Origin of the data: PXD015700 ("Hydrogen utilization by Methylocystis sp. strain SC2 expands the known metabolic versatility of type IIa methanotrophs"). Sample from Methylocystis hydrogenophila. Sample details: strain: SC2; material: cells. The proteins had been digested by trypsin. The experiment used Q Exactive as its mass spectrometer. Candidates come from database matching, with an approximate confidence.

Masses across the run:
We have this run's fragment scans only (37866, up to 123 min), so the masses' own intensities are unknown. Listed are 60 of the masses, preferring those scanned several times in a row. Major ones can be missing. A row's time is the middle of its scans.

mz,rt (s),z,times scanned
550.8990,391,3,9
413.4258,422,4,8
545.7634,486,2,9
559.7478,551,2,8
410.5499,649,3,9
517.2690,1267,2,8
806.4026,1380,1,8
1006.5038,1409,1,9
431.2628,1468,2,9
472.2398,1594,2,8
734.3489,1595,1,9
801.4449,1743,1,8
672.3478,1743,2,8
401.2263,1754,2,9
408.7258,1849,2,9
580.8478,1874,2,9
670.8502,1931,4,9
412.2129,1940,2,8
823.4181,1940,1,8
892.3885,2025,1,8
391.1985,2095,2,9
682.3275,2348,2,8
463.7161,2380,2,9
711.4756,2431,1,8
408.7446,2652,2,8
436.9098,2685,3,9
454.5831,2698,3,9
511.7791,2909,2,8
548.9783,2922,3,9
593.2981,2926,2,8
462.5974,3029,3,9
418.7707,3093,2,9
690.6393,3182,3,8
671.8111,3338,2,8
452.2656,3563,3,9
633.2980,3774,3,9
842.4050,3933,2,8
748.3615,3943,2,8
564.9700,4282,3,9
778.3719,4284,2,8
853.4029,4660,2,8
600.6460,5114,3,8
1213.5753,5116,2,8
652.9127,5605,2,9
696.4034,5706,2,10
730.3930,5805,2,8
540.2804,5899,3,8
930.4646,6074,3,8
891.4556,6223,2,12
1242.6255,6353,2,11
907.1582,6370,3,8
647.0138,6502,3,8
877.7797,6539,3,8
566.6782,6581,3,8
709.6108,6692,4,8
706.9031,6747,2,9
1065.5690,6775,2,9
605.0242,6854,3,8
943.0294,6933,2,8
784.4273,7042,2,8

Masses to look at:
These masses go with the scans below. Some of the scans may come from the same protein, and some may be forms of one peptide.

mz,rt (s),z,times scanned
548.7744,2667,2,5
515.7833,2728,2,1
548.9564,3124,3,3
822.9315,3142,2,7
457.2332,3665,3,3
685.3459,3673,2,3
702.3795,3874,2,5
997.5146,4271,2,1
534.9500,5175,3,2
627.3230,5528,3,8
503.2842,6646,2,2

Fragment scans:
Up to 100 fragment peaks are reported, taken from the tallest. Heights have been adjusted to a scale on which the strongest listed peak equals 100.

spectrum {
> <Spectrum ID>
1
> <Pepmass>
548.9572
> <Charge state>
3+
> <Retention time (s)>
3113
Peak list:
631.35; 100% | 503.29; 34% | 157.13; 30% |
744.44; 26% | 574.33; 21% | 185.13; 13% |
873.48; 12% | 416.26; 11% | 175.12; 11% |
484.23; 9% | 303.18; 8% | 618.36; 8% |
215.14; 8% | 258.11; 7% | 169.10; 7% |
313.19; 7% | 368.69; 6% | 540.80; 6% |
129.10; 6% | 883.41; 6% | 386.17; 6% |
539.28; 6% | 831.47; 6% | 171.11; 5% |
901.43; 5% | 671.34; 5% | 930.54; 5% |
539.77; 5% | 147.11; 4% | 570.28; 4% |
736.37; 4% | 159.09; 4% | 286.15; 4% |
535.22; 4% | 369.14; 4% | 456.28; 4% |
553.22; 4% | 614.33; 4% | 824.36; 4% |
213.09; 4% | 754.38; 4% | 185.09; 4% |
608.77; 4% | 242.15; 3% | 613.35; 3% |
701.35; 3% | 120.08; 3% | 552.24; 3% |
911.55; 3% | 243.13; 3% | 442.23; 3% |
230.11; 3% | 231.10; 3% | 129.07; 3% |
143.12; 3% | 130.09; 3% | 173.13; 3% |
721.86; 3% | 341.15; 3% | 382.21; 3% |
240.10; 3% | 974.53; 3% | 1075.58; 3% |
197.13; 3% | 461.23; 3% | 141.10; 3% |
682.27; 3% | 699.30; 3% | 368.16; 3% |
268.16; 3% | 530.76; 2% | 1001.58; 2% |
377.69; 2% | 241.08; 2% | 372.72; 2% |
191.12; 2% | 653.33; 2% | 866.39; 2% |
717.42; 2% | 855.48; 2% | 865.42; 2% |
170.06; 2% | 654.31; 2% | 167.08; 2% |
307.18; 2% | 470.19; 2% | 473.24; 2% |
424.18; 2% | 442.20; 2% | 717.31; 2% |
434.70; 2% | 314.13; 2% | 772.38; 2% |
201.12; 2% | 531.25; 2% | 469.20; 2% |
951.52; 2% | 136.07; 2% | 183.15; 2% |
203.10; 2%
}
Matches:
1. AIQEQTTELGASIQR (50%)
2. AIQEQTTELGASLQR (50%)
Mass alone cannot separate the I and L versions.
Ions assigned (first sequence):
129.07 int(GA)
143.12 int(LG-CO)
157.13 a2
171.11 int(LG)
173.13 int(SI-CO)
175.12 y1
185.09 int(TT-H2O)
185.13 b2
201.12 int(SI)
203.10 int(TT)
213.09 int(TE-H2O)
230.11 int(QT)
231.10 int(TE)
240.10 int(QE-H2O)
242.15 int(IQ)
258.11 int(QE)
286.15 y2-NH3
303.18 y2
307.18 y6-H2O++
313.19 b3
368.16 int(QEQ-H2O)
372.72 y7++
386.17 int(QEQ)
416.26 y3
442.23 b4
503.29 y4
570.28 b5
574.33 y5
613.35 y6-H2O
631.35 y6
653.33 b6-H2O
654.31 b6-NH3
671.34 b6
721.86 y13-H2O++
744.44 y7
754.38 b7-H2O
772.38 b7
855.48 y8-H2O
873.48 y8
883.41 b8-H2O
901.43 b8
974.53 y9
1075.58 y10

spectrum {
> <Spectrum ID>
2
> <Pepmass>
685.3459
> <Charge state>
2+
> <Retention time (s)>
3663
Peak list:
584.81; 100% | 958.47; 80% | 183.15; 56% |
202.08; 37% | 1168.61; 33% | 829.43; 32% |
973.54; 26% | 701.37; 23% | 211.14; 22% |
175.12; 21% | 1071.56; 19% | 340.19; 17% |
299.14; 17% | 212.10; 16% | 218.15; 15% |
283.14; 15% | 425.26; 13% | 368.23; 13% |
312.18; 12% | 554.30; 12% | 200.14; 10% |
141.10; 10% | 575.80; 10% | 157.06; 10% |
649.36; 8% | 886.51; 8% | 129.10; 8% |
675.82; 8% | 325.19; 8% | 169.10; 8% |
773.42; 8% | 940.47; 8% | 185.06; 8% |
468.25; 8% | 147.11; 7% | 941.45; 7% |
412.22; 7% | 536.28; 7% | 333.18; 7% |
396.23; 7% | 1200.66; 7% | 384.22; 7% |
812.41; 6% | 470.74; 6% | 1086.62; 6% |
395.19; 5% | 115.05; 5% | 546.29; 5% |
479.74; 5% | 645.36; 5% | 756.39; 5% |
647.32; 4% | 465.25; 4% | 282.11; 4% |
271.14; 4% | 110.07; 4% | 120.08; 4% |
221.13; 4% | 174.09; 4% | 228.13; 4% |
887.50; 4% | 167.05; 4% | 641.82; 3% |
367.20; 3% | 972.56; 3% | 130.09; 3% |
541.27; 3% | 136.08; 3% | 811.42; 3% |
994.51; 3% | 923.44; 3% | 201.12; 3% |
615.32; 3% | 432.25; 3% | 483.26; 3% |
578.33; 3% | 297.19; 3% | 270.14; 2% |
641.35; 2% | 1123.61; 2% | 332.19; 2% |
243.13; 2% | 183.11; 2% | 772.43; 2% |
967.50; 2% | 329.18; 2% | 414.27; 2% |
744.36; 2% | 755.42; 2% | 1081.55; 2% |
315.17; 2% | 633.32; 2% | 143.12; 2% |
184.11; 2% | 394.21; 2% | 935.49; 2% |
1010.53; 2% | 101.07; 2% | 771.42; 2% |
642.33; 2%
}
Matches:
1. SNPIEQFELHR (99%)
Ions assigned:
101.07 imm Q
110.07 imm H
120.08 imm F
174.09 a2
175.12 y1
183.15 int(PI-CO)
184.11 int(NP-CO)
185.06 b2-NH3
202.08 b2
211.14 int(PI)
212.10 int(NP)
243.13 int(IE)
271.14 a3
282.11 b3-NH3
299.14 b3
312.18 y2
325.19 int(NPI)
340.19 int(PIE)
384.22 a4
394.21 b4-H2O
395.19 b4-NH3
412.22 b4
425.26 y3
468.25 int(PIEQ)
470.74 y7-H2O++
479.74 y7++
536.28 y8++
554.30 y4
575.80 y9-H2O++
584.81 y9++
615.32 int(PIEQF)
633.32 y10-NH3++
641.82 y10++
701.37 y5
744.36 int(PIEQFE)
811.42 y6-H2O
812.41 y6-NH3
829.43 y6
940.47 y7-H2O
941.45 y7-NH3
958.47 y7
1071.56 y8
1168.61 y9

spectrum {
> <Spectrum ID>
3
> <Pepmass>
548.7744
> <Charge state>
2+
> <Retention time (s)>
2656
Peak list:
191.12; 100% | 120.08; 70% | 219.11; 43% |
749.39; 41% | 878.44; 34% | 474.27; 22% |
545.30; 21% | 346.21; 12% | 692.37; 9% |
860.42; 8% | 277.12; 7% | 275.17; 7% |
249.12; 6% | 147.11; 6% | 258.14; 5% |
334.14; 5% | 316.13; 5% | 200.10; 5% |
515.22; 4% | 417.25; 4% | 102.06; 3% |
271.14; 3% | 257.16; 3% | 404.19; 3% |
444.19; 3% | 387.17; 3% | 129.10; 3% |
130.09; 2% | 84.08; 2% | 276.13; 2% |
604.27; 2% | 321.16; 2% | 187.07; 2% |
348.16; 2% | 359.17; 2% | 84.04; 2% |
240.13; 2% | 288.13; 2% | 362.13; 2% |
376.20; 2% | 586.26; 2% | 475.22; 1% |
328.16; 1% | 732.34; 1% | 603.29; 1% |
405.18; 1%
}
Matches:
1. AFEGFAGAAQK (99%)
Ions assigned:
84.04 imm E-H2O
84.08 imm K-NH3
102.06 imm E
120.08 imm F
129.10 y1-H2O
130.09 y1-NH3
147.11 y1
187.07 int(EG)
191.12 a2
200.10 int(AQ)
219.11 b2
249.12 int(FE-CO)
257.16 y2-H2O
258.14 y2-NH3
271.14 int(AAQ)
275.17 y2
276.13 int(GFA)
277.12 int(FE)
316.13 int(FEG-H2O)
328.16 int(GAAQ)
334.14 int(FEG)
346.21 y3
348.16 b3
387.17 b4-H2O
405.18 b4
417.25 y4
474.27 y5
545.30 y6
692.37 y7
749.39 y8
860.42 y9-H2O
878.44 y9

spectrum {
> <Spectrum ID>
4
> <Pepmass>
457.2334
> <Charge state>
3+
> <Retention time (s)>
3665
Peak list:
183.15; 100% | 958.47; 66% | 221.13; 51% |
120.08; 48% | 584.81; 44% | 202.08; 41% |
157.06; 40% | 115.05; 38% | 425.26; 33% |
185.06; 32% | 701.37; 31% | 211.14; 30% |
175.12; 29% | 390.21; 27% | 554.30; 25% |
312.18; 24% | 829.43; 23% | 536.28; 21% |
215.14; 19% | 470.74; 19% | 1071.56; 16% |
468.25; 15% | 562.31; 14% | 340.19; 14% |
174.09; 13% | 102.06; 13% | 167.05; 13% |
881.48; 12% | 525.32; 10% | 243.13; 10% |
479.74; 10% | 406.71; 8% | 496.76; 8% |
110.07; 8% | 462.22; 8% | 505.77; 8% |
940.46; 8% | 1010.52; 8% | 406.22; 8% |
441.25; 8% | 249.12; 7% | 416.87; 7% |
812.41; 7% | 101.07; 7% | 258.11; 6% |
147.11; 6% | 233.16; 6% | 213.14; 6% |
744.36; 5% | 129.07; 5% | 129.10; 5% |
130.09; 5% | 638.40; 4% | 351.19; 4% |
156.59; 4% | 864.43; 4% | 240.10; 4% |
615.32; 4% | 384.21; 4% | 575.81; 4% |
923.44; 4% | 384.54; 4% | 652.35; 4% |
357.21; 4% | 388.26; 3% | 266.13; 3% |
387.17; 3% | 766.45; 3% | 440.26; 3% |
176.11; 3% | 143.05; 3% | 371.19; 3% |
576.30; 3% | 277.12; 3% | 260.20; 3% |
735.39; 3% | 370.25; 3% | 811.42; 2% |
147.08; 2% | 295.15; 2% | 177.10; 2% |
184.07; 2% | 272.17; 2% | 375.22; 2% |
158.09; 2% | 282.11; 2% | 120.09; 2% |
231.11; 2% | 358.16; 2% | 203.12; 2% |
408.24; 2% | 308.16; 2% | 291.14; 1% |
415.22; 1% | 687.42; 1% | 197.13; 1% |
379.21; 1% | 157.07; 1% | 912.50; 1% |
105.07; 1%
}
The same neutral mass as scan 2, at another charge and at about the same time. Shared peaks include scan 2's y4, y5, y6, y7, y7++, y8, y8++ and y9++.
Matches:
1. SNPIEQFELHR (99%)
Ions assigned:
101.07 imm Q
102.06 imm E
110.07 imm H
120.08 imm F
156.59 y2++
158.09 y1-NH3
174.09 a2
175.12 y1
183.15 int(PI-CO)
184.07 b2-H2O
185.06 b2-NH3
202.08 b2
211.14 int(PI)
213.14 y3++
215.14 int(IE-CO)
240.10 int(EQ-H2O)
243.13 int(IE)
249.12 int(FE-CO)
258.11 int(EQ)
277.12 int(FE)
282.11 b3-NH3
295.15 y2-NH3
312.18 y2
340.19 int(PIE)
351.19 y5++
371.19 int(IEQ)
390.21 y9+++
406.22 y6-H2O++
406.71 y6-NH3++
408.24 y3-NH3
415.22 y6++
425.26 y3
468.25 int(PIEQ)
470.74 y7-H2O++
479.74 y7++
536.28 y8++
554.30 y4
575.81 y9-H2O++
576.30 y9-NH3++
584.81 y9++
615.32 int(PIEQF)
701.37 y5
744.36 int(PIEQFE)
811.42 y6-H2O
812.41 y6-NH3
829.43 y6
940.46 y7-H2O
958.47 y7
1071.56 y8

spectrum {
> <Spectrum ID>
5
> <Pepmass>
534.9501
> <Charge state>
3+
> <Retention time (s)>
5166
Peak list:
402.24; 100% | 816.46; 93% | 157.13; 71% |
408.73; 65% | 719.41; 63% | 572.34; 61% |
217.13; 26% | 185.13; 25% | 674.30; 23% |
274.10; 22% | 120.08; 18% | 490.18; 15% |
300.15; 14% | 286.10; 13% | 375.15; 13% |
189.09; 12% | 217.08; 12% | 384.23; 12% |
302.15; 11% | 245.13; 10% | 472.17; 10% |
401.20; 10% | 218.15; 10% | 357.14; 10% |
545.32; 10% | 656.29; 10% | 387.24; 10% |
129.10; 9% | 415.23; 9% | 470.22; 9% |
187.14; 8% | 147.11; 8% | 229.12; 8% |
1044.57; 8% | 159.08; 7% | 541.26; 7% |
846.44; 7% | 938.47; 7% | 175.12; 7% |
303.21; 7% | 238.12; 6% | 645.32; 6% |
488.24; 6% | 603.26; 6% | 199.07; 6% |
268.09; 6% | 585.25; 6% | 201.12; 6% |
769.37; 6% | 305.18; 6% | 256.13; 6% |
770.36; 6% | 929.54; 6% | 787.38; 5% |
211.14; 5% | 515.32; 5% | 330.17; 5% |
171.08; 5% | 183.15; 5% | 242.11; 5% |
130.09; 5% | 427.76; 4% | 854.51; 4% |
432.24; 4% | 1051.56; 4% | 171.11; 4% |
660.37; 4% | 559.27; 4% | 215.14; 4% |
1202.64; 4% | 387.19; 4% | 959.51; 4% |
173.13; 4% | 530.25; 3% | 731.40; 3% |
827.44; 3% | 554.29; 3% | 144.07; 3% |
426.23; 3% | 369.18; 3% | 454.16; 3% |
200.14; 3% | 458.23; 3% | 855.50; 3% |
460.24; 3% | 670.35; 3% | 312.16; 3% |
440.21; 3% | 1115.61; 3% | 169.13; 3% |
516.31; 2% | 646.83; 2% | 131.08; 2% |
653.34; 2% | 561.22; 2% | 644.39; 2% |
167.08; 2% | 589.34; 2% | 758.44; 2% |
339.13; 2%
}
Matches:
1. ALDTSADIPFGLPSAK (99%)
Ions assigned:
120.08 imm F
129.10 y1-H2O
130.09 y1-NH3
131.08 int(SA-CO)
147.11 y1
157.13 a2
159.08 int(SA)
171.08 int(TS-H2O)
171.11 int(GL)
183.15 int(IP-CO)
185.13 b2
189.09 int(TS)
199.07 int(DT-H2O)
200.14 y2-H2O
201.12 y2-NH3
211.14 int(IP)
217.08 int(DT)
217.13 int(PF-CO)
218.15 y2
229.12 int(LD)
238.12 int(PSA-H2O)
245.13 int(PF)
256.13 int(PSA)
274.10 int(SAD)
300.15 b3
302.15 int(PFG)
305.18 y3
312.16 int(LDT-H2O)
330.17 int(LDT)
375.15 int(DTSA)
384.23 y4-H2O
387.19 int(SADI)
401.20 b4
402.24 y4
408.73 y8++
415.23 int(IPFG)
460.24 a5
470.22 b5-H2O
488.24 b5
515.32 y5
541.26 b6-H2O
559.27 b6
572.34 y6
656.29 b7-H2O
674.30 b7
719.41 y7
769.37 b8-H2O
787.38 b8
816.46 y8
929.54 y9
1044.57 y10
1115.61 y11
1202.64 y12

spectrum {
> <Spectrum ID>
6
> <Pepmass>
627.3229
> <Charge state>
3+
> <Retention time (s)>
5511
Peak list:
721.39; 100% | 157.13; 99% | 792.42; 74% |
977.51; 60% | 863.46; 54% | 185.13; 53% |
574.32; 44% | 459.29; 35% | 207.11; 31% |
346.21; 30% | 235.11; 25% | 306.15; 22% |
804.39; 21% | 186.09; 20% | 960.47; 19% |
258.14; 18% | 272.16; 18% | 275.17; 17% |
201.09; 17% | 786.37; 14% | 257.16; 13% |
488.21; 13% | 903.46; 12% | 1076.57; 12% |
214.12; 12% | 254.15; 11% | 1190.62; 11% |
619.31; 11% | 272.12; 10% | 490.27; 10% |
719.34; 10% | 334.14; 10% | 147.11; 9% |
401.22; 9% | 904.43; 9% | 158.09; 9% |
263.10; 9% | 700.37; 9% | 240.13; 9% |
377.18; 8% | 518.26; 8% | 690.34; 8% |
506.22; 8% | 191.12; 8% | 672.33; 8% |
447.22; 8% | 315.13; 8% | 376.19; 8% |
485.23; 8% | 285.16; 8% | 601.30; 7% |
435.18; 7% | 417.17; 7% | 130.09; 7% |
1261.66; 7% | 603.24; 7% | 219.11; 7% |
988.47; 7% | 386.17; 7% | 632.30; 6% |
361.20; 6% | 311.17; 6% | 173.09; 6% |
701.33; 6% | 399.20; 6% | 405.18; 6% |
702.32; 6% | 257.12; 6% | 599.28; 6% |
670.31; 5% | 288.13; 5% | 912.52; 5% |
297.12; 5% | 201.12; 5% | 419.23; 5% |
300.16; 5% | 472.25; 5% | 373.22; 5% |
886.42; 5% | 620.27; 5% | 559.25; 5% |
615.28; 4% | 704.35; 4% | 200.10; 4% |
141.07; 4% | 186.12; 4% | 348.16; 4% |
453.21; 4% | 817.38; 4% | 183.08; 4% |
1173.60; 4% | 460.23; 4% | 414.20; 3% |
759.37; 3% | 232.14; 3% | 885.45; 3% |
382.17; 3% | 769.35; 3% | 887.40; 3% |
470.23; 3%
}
Matches:
1. ALSFAEANVNAAFDLAQK (99%)
Ions assigned:
130.09 y1-NH3
147.11 y1
157.13 a2
158.09 int(AN-CO)
173.09 int(AE-CO)
183.08 int(AE-H2O)
185.13 b2
186.09 int(AN)
186.12 int(NV-CO)
191.12 int(FA-CO)
200.10 int(AQ)
201.09 int(AE)
201.12 int(LS)
207.11 int(SF-CO)
214.12 int(NV)
219.11 int(FA)
235.11 int(SF)
254.15 b3-H2O
257.12 int(NAA)
257.16 y2-H2O
258.14 y2-NH3
263.10 int(FD)
272.12 int(AEA)
272.16 b3
275.17 y2
285.16 int(ANV)
288.13 int(SFA-H2O)
297.12 int(EAN-H2O)
300.16 int(DLA)
306.15 int(SFA)
315.13 int(EAN)
334.14 int(AFD)
346.21 y3
348.16 int(FAE)
361.20 y6++
376.19 int(FDL)
386.17 int(AEAN)
399.20 int(ANVN)
401.22 b4-H2O
405.18 int(AAFD)
414.20 int(EANV)
419.23 b4
447.22 int(AFDL)
459.29 y4
472.25 b5-H2O
490.27 b5
574.32 y5
601.30 b6-H2O
619.31 b6
672.33 b7-H2O
690.34 b7
704.35 y6-NH3
721.39 y6
786.37 b8-H2O
792.42 y7
804.39 b8
863.46 y8
885.45 b9-H2O
903.46 b9
960.47 y9-NH3
977.51 y9
1076.57 y10
1173.60 y11-NH3
1190.62 y11
1261.66 y12

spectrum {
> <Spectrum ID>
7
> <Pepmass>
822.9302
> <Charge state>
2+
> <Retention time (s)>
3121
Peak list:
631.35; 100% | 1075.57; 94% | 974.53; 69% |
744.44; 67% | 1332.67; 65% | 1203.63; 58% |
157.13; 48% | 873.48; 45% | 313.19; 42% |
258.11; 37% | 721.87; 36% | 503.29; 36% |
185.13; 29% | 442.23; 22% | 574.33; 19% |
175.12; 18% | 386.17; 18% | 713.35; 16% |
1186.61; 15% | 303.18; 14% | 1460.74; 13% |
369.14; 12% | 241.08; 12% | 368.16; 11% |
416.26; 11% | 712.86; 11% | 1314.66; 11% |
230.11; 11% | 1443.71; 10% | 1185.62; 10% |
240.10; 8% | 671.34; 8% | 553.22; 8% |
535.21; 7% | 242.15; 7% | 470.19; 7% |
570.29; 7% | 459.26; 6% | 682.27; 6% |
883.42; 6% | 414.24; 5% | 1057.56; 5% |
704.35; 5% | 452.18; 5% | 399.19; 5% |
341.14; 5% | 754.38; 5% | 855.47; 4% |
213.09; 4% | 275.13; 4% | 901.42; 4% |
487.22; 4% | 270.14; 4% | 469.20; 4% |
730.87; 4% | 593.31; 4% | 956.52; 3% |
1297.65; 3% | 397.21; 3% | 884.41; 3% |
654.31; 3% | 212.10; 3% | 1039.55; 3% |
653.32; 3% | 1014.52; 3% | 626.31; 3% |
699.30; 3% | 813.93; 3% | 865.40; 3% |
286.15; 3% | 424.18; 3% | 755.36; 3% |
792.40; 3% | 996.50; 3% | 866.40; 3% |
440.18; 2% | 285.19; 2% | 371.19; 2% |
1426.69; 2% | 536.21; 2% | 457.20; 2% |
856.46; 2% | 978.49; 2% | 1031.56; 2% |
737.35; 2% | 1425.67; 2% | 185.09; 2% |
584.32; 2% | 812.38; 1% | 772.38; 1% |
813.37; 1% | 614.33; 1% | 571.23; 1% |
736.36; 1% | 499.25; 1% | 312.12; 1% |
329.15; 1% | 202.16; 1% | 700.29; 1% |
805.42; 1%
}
Matches:
1. AIQEQTTELGASIQR (50%)
2. AIQEQTTELGASLQR (50%)
Mass alone cannot separate the I and L versions.
Ions assigned (first sequence):
157.13 a2
175.12 y1
185.13 b2
212.10 int(QT-H2O)
230.11 int(QT)
240.10 int(QE-H2O)
242.15 int(IQ)
258.11 int(QE)
285.19 a3
286.15 y2-NH3
303.18 y2
313.19 b3
368.16 int(QEQ-H2O)
371.19 int(IQE)
386.17 int(QEQ)
414.24 a4
416.26 y3
442.23 b4
487.22 int(QEQT)
499.25 int(IQEQ)
503.29 y4
570.29 b5
574.33 y5
593.31 y11-H2O++
614.33 y6-NH3
631.35 y6
653.32 b6-H2O
654.31 b6-NH3
671.34 b6
721.87 y13-H2O++
730.87 y13++
744.44 y7
754.38 b7-H2O
755.36 b7-NH3
772.38 b7
813.93 prec-H2O++
855.47 y8-H2O
856.46 y8-NH3
873.48 y8
883.42 b8-H2O
884.41 b8-NH3
901.42 b8
956.52 y9-H2O
974.53 y9
996.50 b9-H2O
1057.56 y10-H2O
1075.57 y10
1185.62 y11-H2O
1186.61 y11-NH3
1203.63 y11
1314.66 y12-H2O
1332.67 y12
1443.71 y13-NH3
1460.74 y13

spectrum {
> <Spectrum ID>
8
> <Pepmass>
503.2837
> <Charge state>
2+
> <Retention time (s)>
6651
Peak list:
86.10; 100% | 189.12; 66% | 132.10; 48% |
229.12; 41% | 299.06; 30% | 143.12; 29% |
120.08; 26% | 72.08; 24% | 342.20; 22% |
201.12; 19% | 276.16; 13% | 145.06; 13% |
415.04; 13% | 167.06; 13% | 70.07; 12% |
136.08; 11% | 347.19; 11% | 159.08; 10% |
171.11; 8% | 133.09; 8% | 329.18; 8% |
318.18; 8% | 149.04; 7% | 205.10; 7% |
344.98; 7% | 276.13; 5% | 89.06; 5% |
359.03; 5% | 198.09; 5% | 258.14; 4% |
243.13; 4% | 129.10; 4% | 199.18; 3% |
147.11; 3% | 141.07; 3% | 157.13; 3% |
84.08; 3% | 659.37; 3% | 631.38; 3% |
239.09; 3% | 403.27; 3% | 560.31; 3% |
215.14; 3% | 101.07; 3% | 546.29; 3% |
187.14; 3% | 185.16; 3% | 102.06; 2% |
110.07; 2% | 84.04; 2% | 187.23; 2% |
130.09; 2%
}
Matches:
1. VELLGFASGL (90%)
Ions assigned:
72.08 imm V
84.04 imm E-H2O
86.10 imm L/I
102.06 imm E
120.08 imm F
132.10 y1
141.07 int(AS-H2O)
145.06 int(SG)
159.08 int(AS)
171.11 y2-H2O
189.12 y2
201.12 a2
205.10 int(GF)
215.14 int(EL-CO)
229.12 b2
243.13 int(EL)
258.14 y3-H2O
276.16 y3
318.18 int(LGF)
329.18 y4-H2O
342.20 b3
347.19 y4

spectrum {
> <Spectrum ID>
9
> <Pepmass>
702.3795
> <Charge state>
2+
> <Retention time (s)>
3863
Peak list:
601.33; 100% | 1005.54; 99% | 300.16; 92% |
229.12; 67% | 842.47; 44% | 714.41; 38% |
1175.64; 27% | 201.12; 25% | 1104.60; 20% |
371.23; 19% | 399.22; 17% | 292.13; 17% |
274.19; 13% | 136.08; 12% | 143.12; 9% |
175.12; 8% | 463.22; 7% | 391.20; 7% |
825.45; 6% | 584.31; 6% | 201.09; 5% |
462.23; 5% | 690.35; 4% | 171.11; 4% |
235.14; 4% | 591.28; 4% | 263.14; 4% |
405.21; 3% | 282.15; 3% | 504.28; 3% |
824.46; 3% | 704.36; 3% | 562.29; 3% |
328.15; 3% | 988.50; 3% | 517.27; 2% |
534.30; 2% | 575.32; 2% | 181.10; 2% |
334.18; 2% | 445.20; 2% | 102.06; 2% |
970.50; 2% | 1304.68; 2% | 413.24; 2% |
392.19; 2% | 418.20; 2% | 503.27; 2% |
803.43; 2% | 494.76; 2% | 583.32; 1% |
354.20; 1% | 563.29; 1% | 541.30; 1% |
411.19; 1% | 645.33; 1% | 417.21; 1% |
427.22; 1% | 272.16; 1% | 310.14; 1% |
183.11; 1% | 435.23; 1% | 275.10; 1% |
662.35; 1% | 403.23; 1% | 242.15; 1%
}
Matches:
1. VEAVYQIPTEVR (99%)
Ions assigned:
102.06 imm E
136.08 imm Y
143.12 int(AV-CO)
171.11 int(AV)
175.12 y1
201.09 int(EA)
201.12 a2
229.12 b2
235.14 int(VY-CO)
242.15 int(QI)
263.14 int(VY)
272.16 a3
274.19 y2
282.15 b3-H2O
292.13 int(YQ)
300.16 b3
310.14 int(PTE-H2O)
328.15 int(PTE)
334.18 int(AVY)
371.23 a4
391.20 int(VYQ)
399.22 b4
403.23 y3
405.21 int(YQI)
427.22 int(PTEV)
462.23 int(AVYQ)
463.22 int(EAVY)
494.76 y8-NH3++
503.27 y8++
504.28 y4
534.30 a5
562.29 b5
583.32 y5-H2O
584.31 y5-NH3
601.33 y5
662.35 a6
690.35 b6
714.41 y6
803.43 b7
824.46 y7-H2O
825.45 y7-NH3
842.47 y7
988.50 y8-NH3
1005.54 y8
1104.60 y9
1175.64 y10
1304.68 y11

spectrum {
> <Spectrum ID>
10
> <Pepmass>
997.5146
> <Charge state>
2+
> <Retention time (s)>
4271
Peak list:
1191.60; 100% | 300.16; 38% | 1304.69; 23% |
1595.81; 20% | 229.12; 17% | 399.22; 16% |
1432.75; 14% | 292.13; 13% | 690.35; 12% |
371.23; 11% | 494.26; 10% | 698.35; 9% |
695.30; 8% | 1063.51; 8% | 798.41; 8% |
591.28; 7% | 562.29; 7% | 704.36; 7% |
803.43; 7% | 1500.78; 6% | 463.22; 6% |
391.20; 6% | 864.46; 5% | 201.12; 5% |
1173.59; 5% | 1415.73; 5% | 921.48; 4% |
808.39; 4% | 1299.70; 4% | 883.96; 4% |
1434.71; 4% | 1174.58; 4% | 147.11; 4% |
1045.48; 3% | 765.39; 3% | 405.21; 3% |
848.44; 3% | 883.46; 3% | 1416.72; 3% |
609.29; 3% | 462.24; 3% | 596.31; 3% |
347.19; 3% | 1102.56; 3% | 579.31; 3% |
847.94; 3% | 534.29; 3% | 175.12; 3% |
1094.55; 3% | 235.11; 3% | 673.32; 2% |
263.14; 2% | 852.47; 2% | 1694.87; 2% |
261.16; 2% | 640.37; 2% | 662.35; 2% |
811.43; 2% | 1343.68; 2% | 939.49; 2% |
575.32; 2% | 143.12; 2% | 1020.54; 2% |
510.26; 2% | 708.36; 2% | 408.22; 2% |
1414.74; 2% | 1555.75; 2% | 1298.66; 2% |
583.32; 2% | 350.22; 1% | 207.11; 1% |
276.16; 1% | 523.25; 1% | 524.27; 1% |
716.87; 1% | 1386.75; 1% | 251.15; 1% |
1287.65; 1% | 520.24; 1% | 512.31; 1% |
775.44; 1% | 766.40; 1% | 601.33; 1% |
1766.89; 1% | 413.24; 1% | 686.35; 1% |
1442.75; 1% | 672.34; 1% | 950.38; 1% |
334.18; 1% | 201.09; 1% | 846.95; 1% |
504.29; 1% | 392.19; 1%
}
Against scan 9, the neutral mass is about 590.27 Da heavier. Recurring here: that scan's b2, b3, b4, b5, b6 and b7. Shifted by that mass: scan 9's y1 to 765.39 (y6 here), y2 to 864.46 (y7 here), y4 to 1094.55 (y9 here), y5 to 1191.60 (y10 here), y6 to 1304.69 (y11 here).
Matches:
1. VEAVYQIPTEVRDFAEK (99%)
Ions assigned:
147.11 y1
201.09 int(EA)
201.12 a2
229.12 b2
263.14 int(VY)
276.16 y2
292.13 int(YQ)
300.16 b3
334.18 int(AVY)
347.19 y3
371.23 a4
391.20 int(VYQ)
399.22 b4
405.21 int(YQI)
462.24 int(AVYQ)
463.22 int(EAVY)
494.26 y4
534.29 a5
562.29 b5
583.32 int(PTEVR)
591.28 y5-H2O
596.31 y10++
609.29 y5
662.35 a6
672.34 b6-H2O
673.32 b6-NH3
690.35 b6
698.35 int(PTEVRD)
708.36 y12-NH3++
716.87 y12++
765.39 y6
775.44 a7
798.41 y13++
803.43 b7
847.94 y14++
848.44 y14++ iso1
864.46 y7
883.46 y15++
883.96 y15++ iso1
1094.55 y9
1173.59 y10-H2O
1174.58 y10-NH3
1191.60 y10
1287.65 y11-NH3
1304.69 y11
1414.74 y12-H2O
1415.73 y12-NH3
1432.75 y12
1500.78 b13
1595.81 y13
1694.87 y14

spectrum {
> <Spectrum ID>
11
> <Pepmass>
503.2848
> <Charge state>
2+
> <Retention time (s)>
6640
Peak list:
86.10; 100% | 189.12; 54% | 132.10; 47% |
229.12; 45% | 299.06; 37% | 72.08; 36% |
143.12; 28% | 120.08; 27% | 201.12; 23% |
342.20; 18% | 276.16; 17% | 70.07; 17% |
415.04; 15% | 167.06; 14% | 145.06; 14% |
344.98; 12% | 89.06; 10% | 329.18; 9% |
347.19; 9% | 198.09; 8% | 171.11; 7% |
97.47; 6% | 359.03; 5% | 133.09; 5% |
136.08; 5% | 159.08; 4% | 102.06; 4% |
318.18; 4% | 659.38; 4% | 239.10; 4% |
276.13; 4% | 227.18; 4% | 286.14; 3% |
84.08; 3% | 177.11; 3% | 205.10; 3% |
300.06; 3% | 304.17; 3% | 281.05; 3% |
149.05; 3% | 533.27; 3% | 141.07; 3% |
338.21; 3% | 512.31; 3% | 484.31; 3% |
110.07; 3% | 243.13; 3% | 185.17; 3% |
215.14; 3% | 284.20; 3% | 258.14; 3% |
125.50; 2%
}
Same precursor as scan 8 and at about the same time. Shared peaks include scan 8's b2, b3, y1, y2, y3 and y4.
Matches:
1. VELLGFASGL (95%)
Ions assigned:
72.08 imm V
86.10 imm L/I
102.06 imm E
120.08 imm F
132.10 y1
141.07 int(AS-H2O)
145.06 int(SG)
159.08 int(AS)
171.11 y2-H2O
189.12 y2
201.12 a2
205.10 int(GF)
215.14 int(EL-CO)
227.18 int(LL)
229.12 b2
243.13 int(EL)
258.14 y3-H2O
276.16 y3
284.20 int(LLG)
318.18 int(LGF)
329.18 y4-H2O
342.20 b3
347.19 y4
484.31 a5
512.31 b5
533.27 y6-H2O
659.38 b6

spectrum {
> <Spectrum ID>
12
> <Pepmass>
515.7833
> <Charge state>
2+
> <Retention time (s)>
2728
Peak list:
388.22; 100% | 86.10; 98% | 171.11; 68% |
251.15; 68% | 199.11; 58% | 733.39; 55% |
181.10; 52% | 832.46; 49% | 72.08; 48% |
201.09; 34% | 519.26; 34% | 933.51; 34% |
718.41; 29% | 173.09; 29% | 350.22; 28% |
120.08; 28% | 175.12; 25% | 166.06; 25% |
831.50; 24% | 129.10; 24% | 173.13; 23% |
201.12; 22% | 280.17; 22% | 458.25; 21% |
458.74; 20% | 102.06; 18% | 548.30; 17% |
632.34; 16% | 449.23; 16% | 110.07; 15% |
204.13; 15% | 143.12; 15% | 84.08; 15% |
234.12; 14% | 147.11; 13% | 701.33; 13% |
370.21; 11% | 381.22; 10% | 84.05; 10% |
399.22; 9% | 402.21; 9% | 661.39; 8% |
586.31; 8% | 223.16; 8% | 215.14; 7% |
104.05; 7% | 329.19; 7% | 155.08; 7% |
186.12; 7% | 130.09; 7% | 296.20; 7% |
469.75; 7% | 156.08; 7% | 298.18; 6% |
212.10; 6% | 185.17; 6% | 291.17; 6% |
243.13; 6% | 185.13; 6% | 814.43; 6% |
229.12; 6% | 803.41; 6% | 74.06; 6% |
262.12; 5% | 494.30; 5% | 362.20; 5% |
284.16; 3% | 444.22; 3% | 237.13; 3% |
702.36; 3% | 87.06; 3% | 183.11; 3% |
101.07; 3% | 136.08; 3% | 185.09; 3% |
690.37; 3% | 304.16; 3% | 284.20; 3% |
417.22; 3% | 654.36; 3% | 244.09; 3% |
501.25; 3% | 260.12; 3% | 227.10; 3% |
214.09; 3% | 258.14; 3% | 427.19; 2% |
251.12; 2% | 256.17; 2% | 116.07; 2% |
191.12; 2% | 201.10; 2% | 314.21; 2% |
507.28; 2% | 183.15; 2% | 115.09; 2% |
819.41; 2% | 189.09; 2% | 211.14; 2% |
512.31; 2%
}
Matches:
1. PTVTIMPSGK (99%)
Ions assigned:
72.08 imm V
74.06 imm T
84.08 imm K-NH3
86.10 imm L/I
104.05 imm M
129.10 y1-H2O
130.09 y1-NH3
147.11 y1
171.11 a2
173.13 int(TV-CO)
181.10 b2-H2O
183.11 int(TV-H2O)
185.09 int(PS)
186.12 y2-H2O
199.11 b2
201.12 int(TV)
204.13 y2
215.14 int(TI)
280.17 b3-H2O
291.17 y3
296.20 int(VTI-H2O)
298.18 b3
314.21 int(VTI)
370.21 y4-H2O
381.22 b4-H2O
388.22 y4
399.22 b4
458.25 y9-H2O++
494.30 b5-H2O
501.25 y5-H2O
512.31 b5
519.26 y5
632.34 y6
733.39 y7
832.46 y8
933.51 y9

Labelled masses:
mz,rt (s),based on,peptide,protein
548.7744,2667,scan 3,AFEGFAGAAQK,Phasin (A0ABX6EJ18)
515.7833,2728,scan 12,PTVTIMPSGK,2Fe-2S iron-sulfur cluster binding domain-containing protein (A0A3G8M8C3)
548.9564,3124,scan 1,AIQEQTTELGASIQR (I or L uncertain),Phasin (A0ABX6EJ18)
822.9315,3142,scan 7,AIQEQTTELGASIQR (I or L uncertain),Phasin (A0ABX6EJ18)
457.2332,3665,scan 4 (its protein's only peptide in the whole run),SNPIEQFELHR,atpB (rests on one peptide)
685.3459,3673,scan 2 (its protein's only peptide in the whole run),SNPIEQFELHR,atpB (rests on one peptide)
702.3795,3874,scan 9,VEAVYQIPTEVR,Phasin (A0ABX6EJ18)
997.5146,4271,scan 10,VEAVYQIPTEVRDFAEK,Phasin (A0ABX6EJ18)
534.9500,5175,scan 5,ALDTSADIPFGLPSAK,Phasin (A0ABX6EJ18)
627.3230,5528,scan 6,ALSFAEANVNAAFDLAQK,Phasin (A0ABX6EJ18)
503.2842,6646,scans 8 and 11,VELLGFASGL,2Fe-2S iron-sulfur cluster binding domain-containing protein (A0A3G8M8C3)

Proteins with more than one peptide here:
- Scans 1, 3, 5, 6, 7, 9 and 10: 6 peptides of Phasin (F7D13_12305, A0ABX6EJ18, Methylocystis rosea). These scans cover residues 2-18, 26-52, 58-75 and 99-113 of its 118 residues.
- Scans 8, 11 and 12: 2 peptides of 2Fe-2S iron-sulfur cluster binding domain-containing protein (EHO51_16820, A0A3G8M8C3, Methylocystis rosea). These scans cover residues 2-11 and 93-102 of its 102 residues.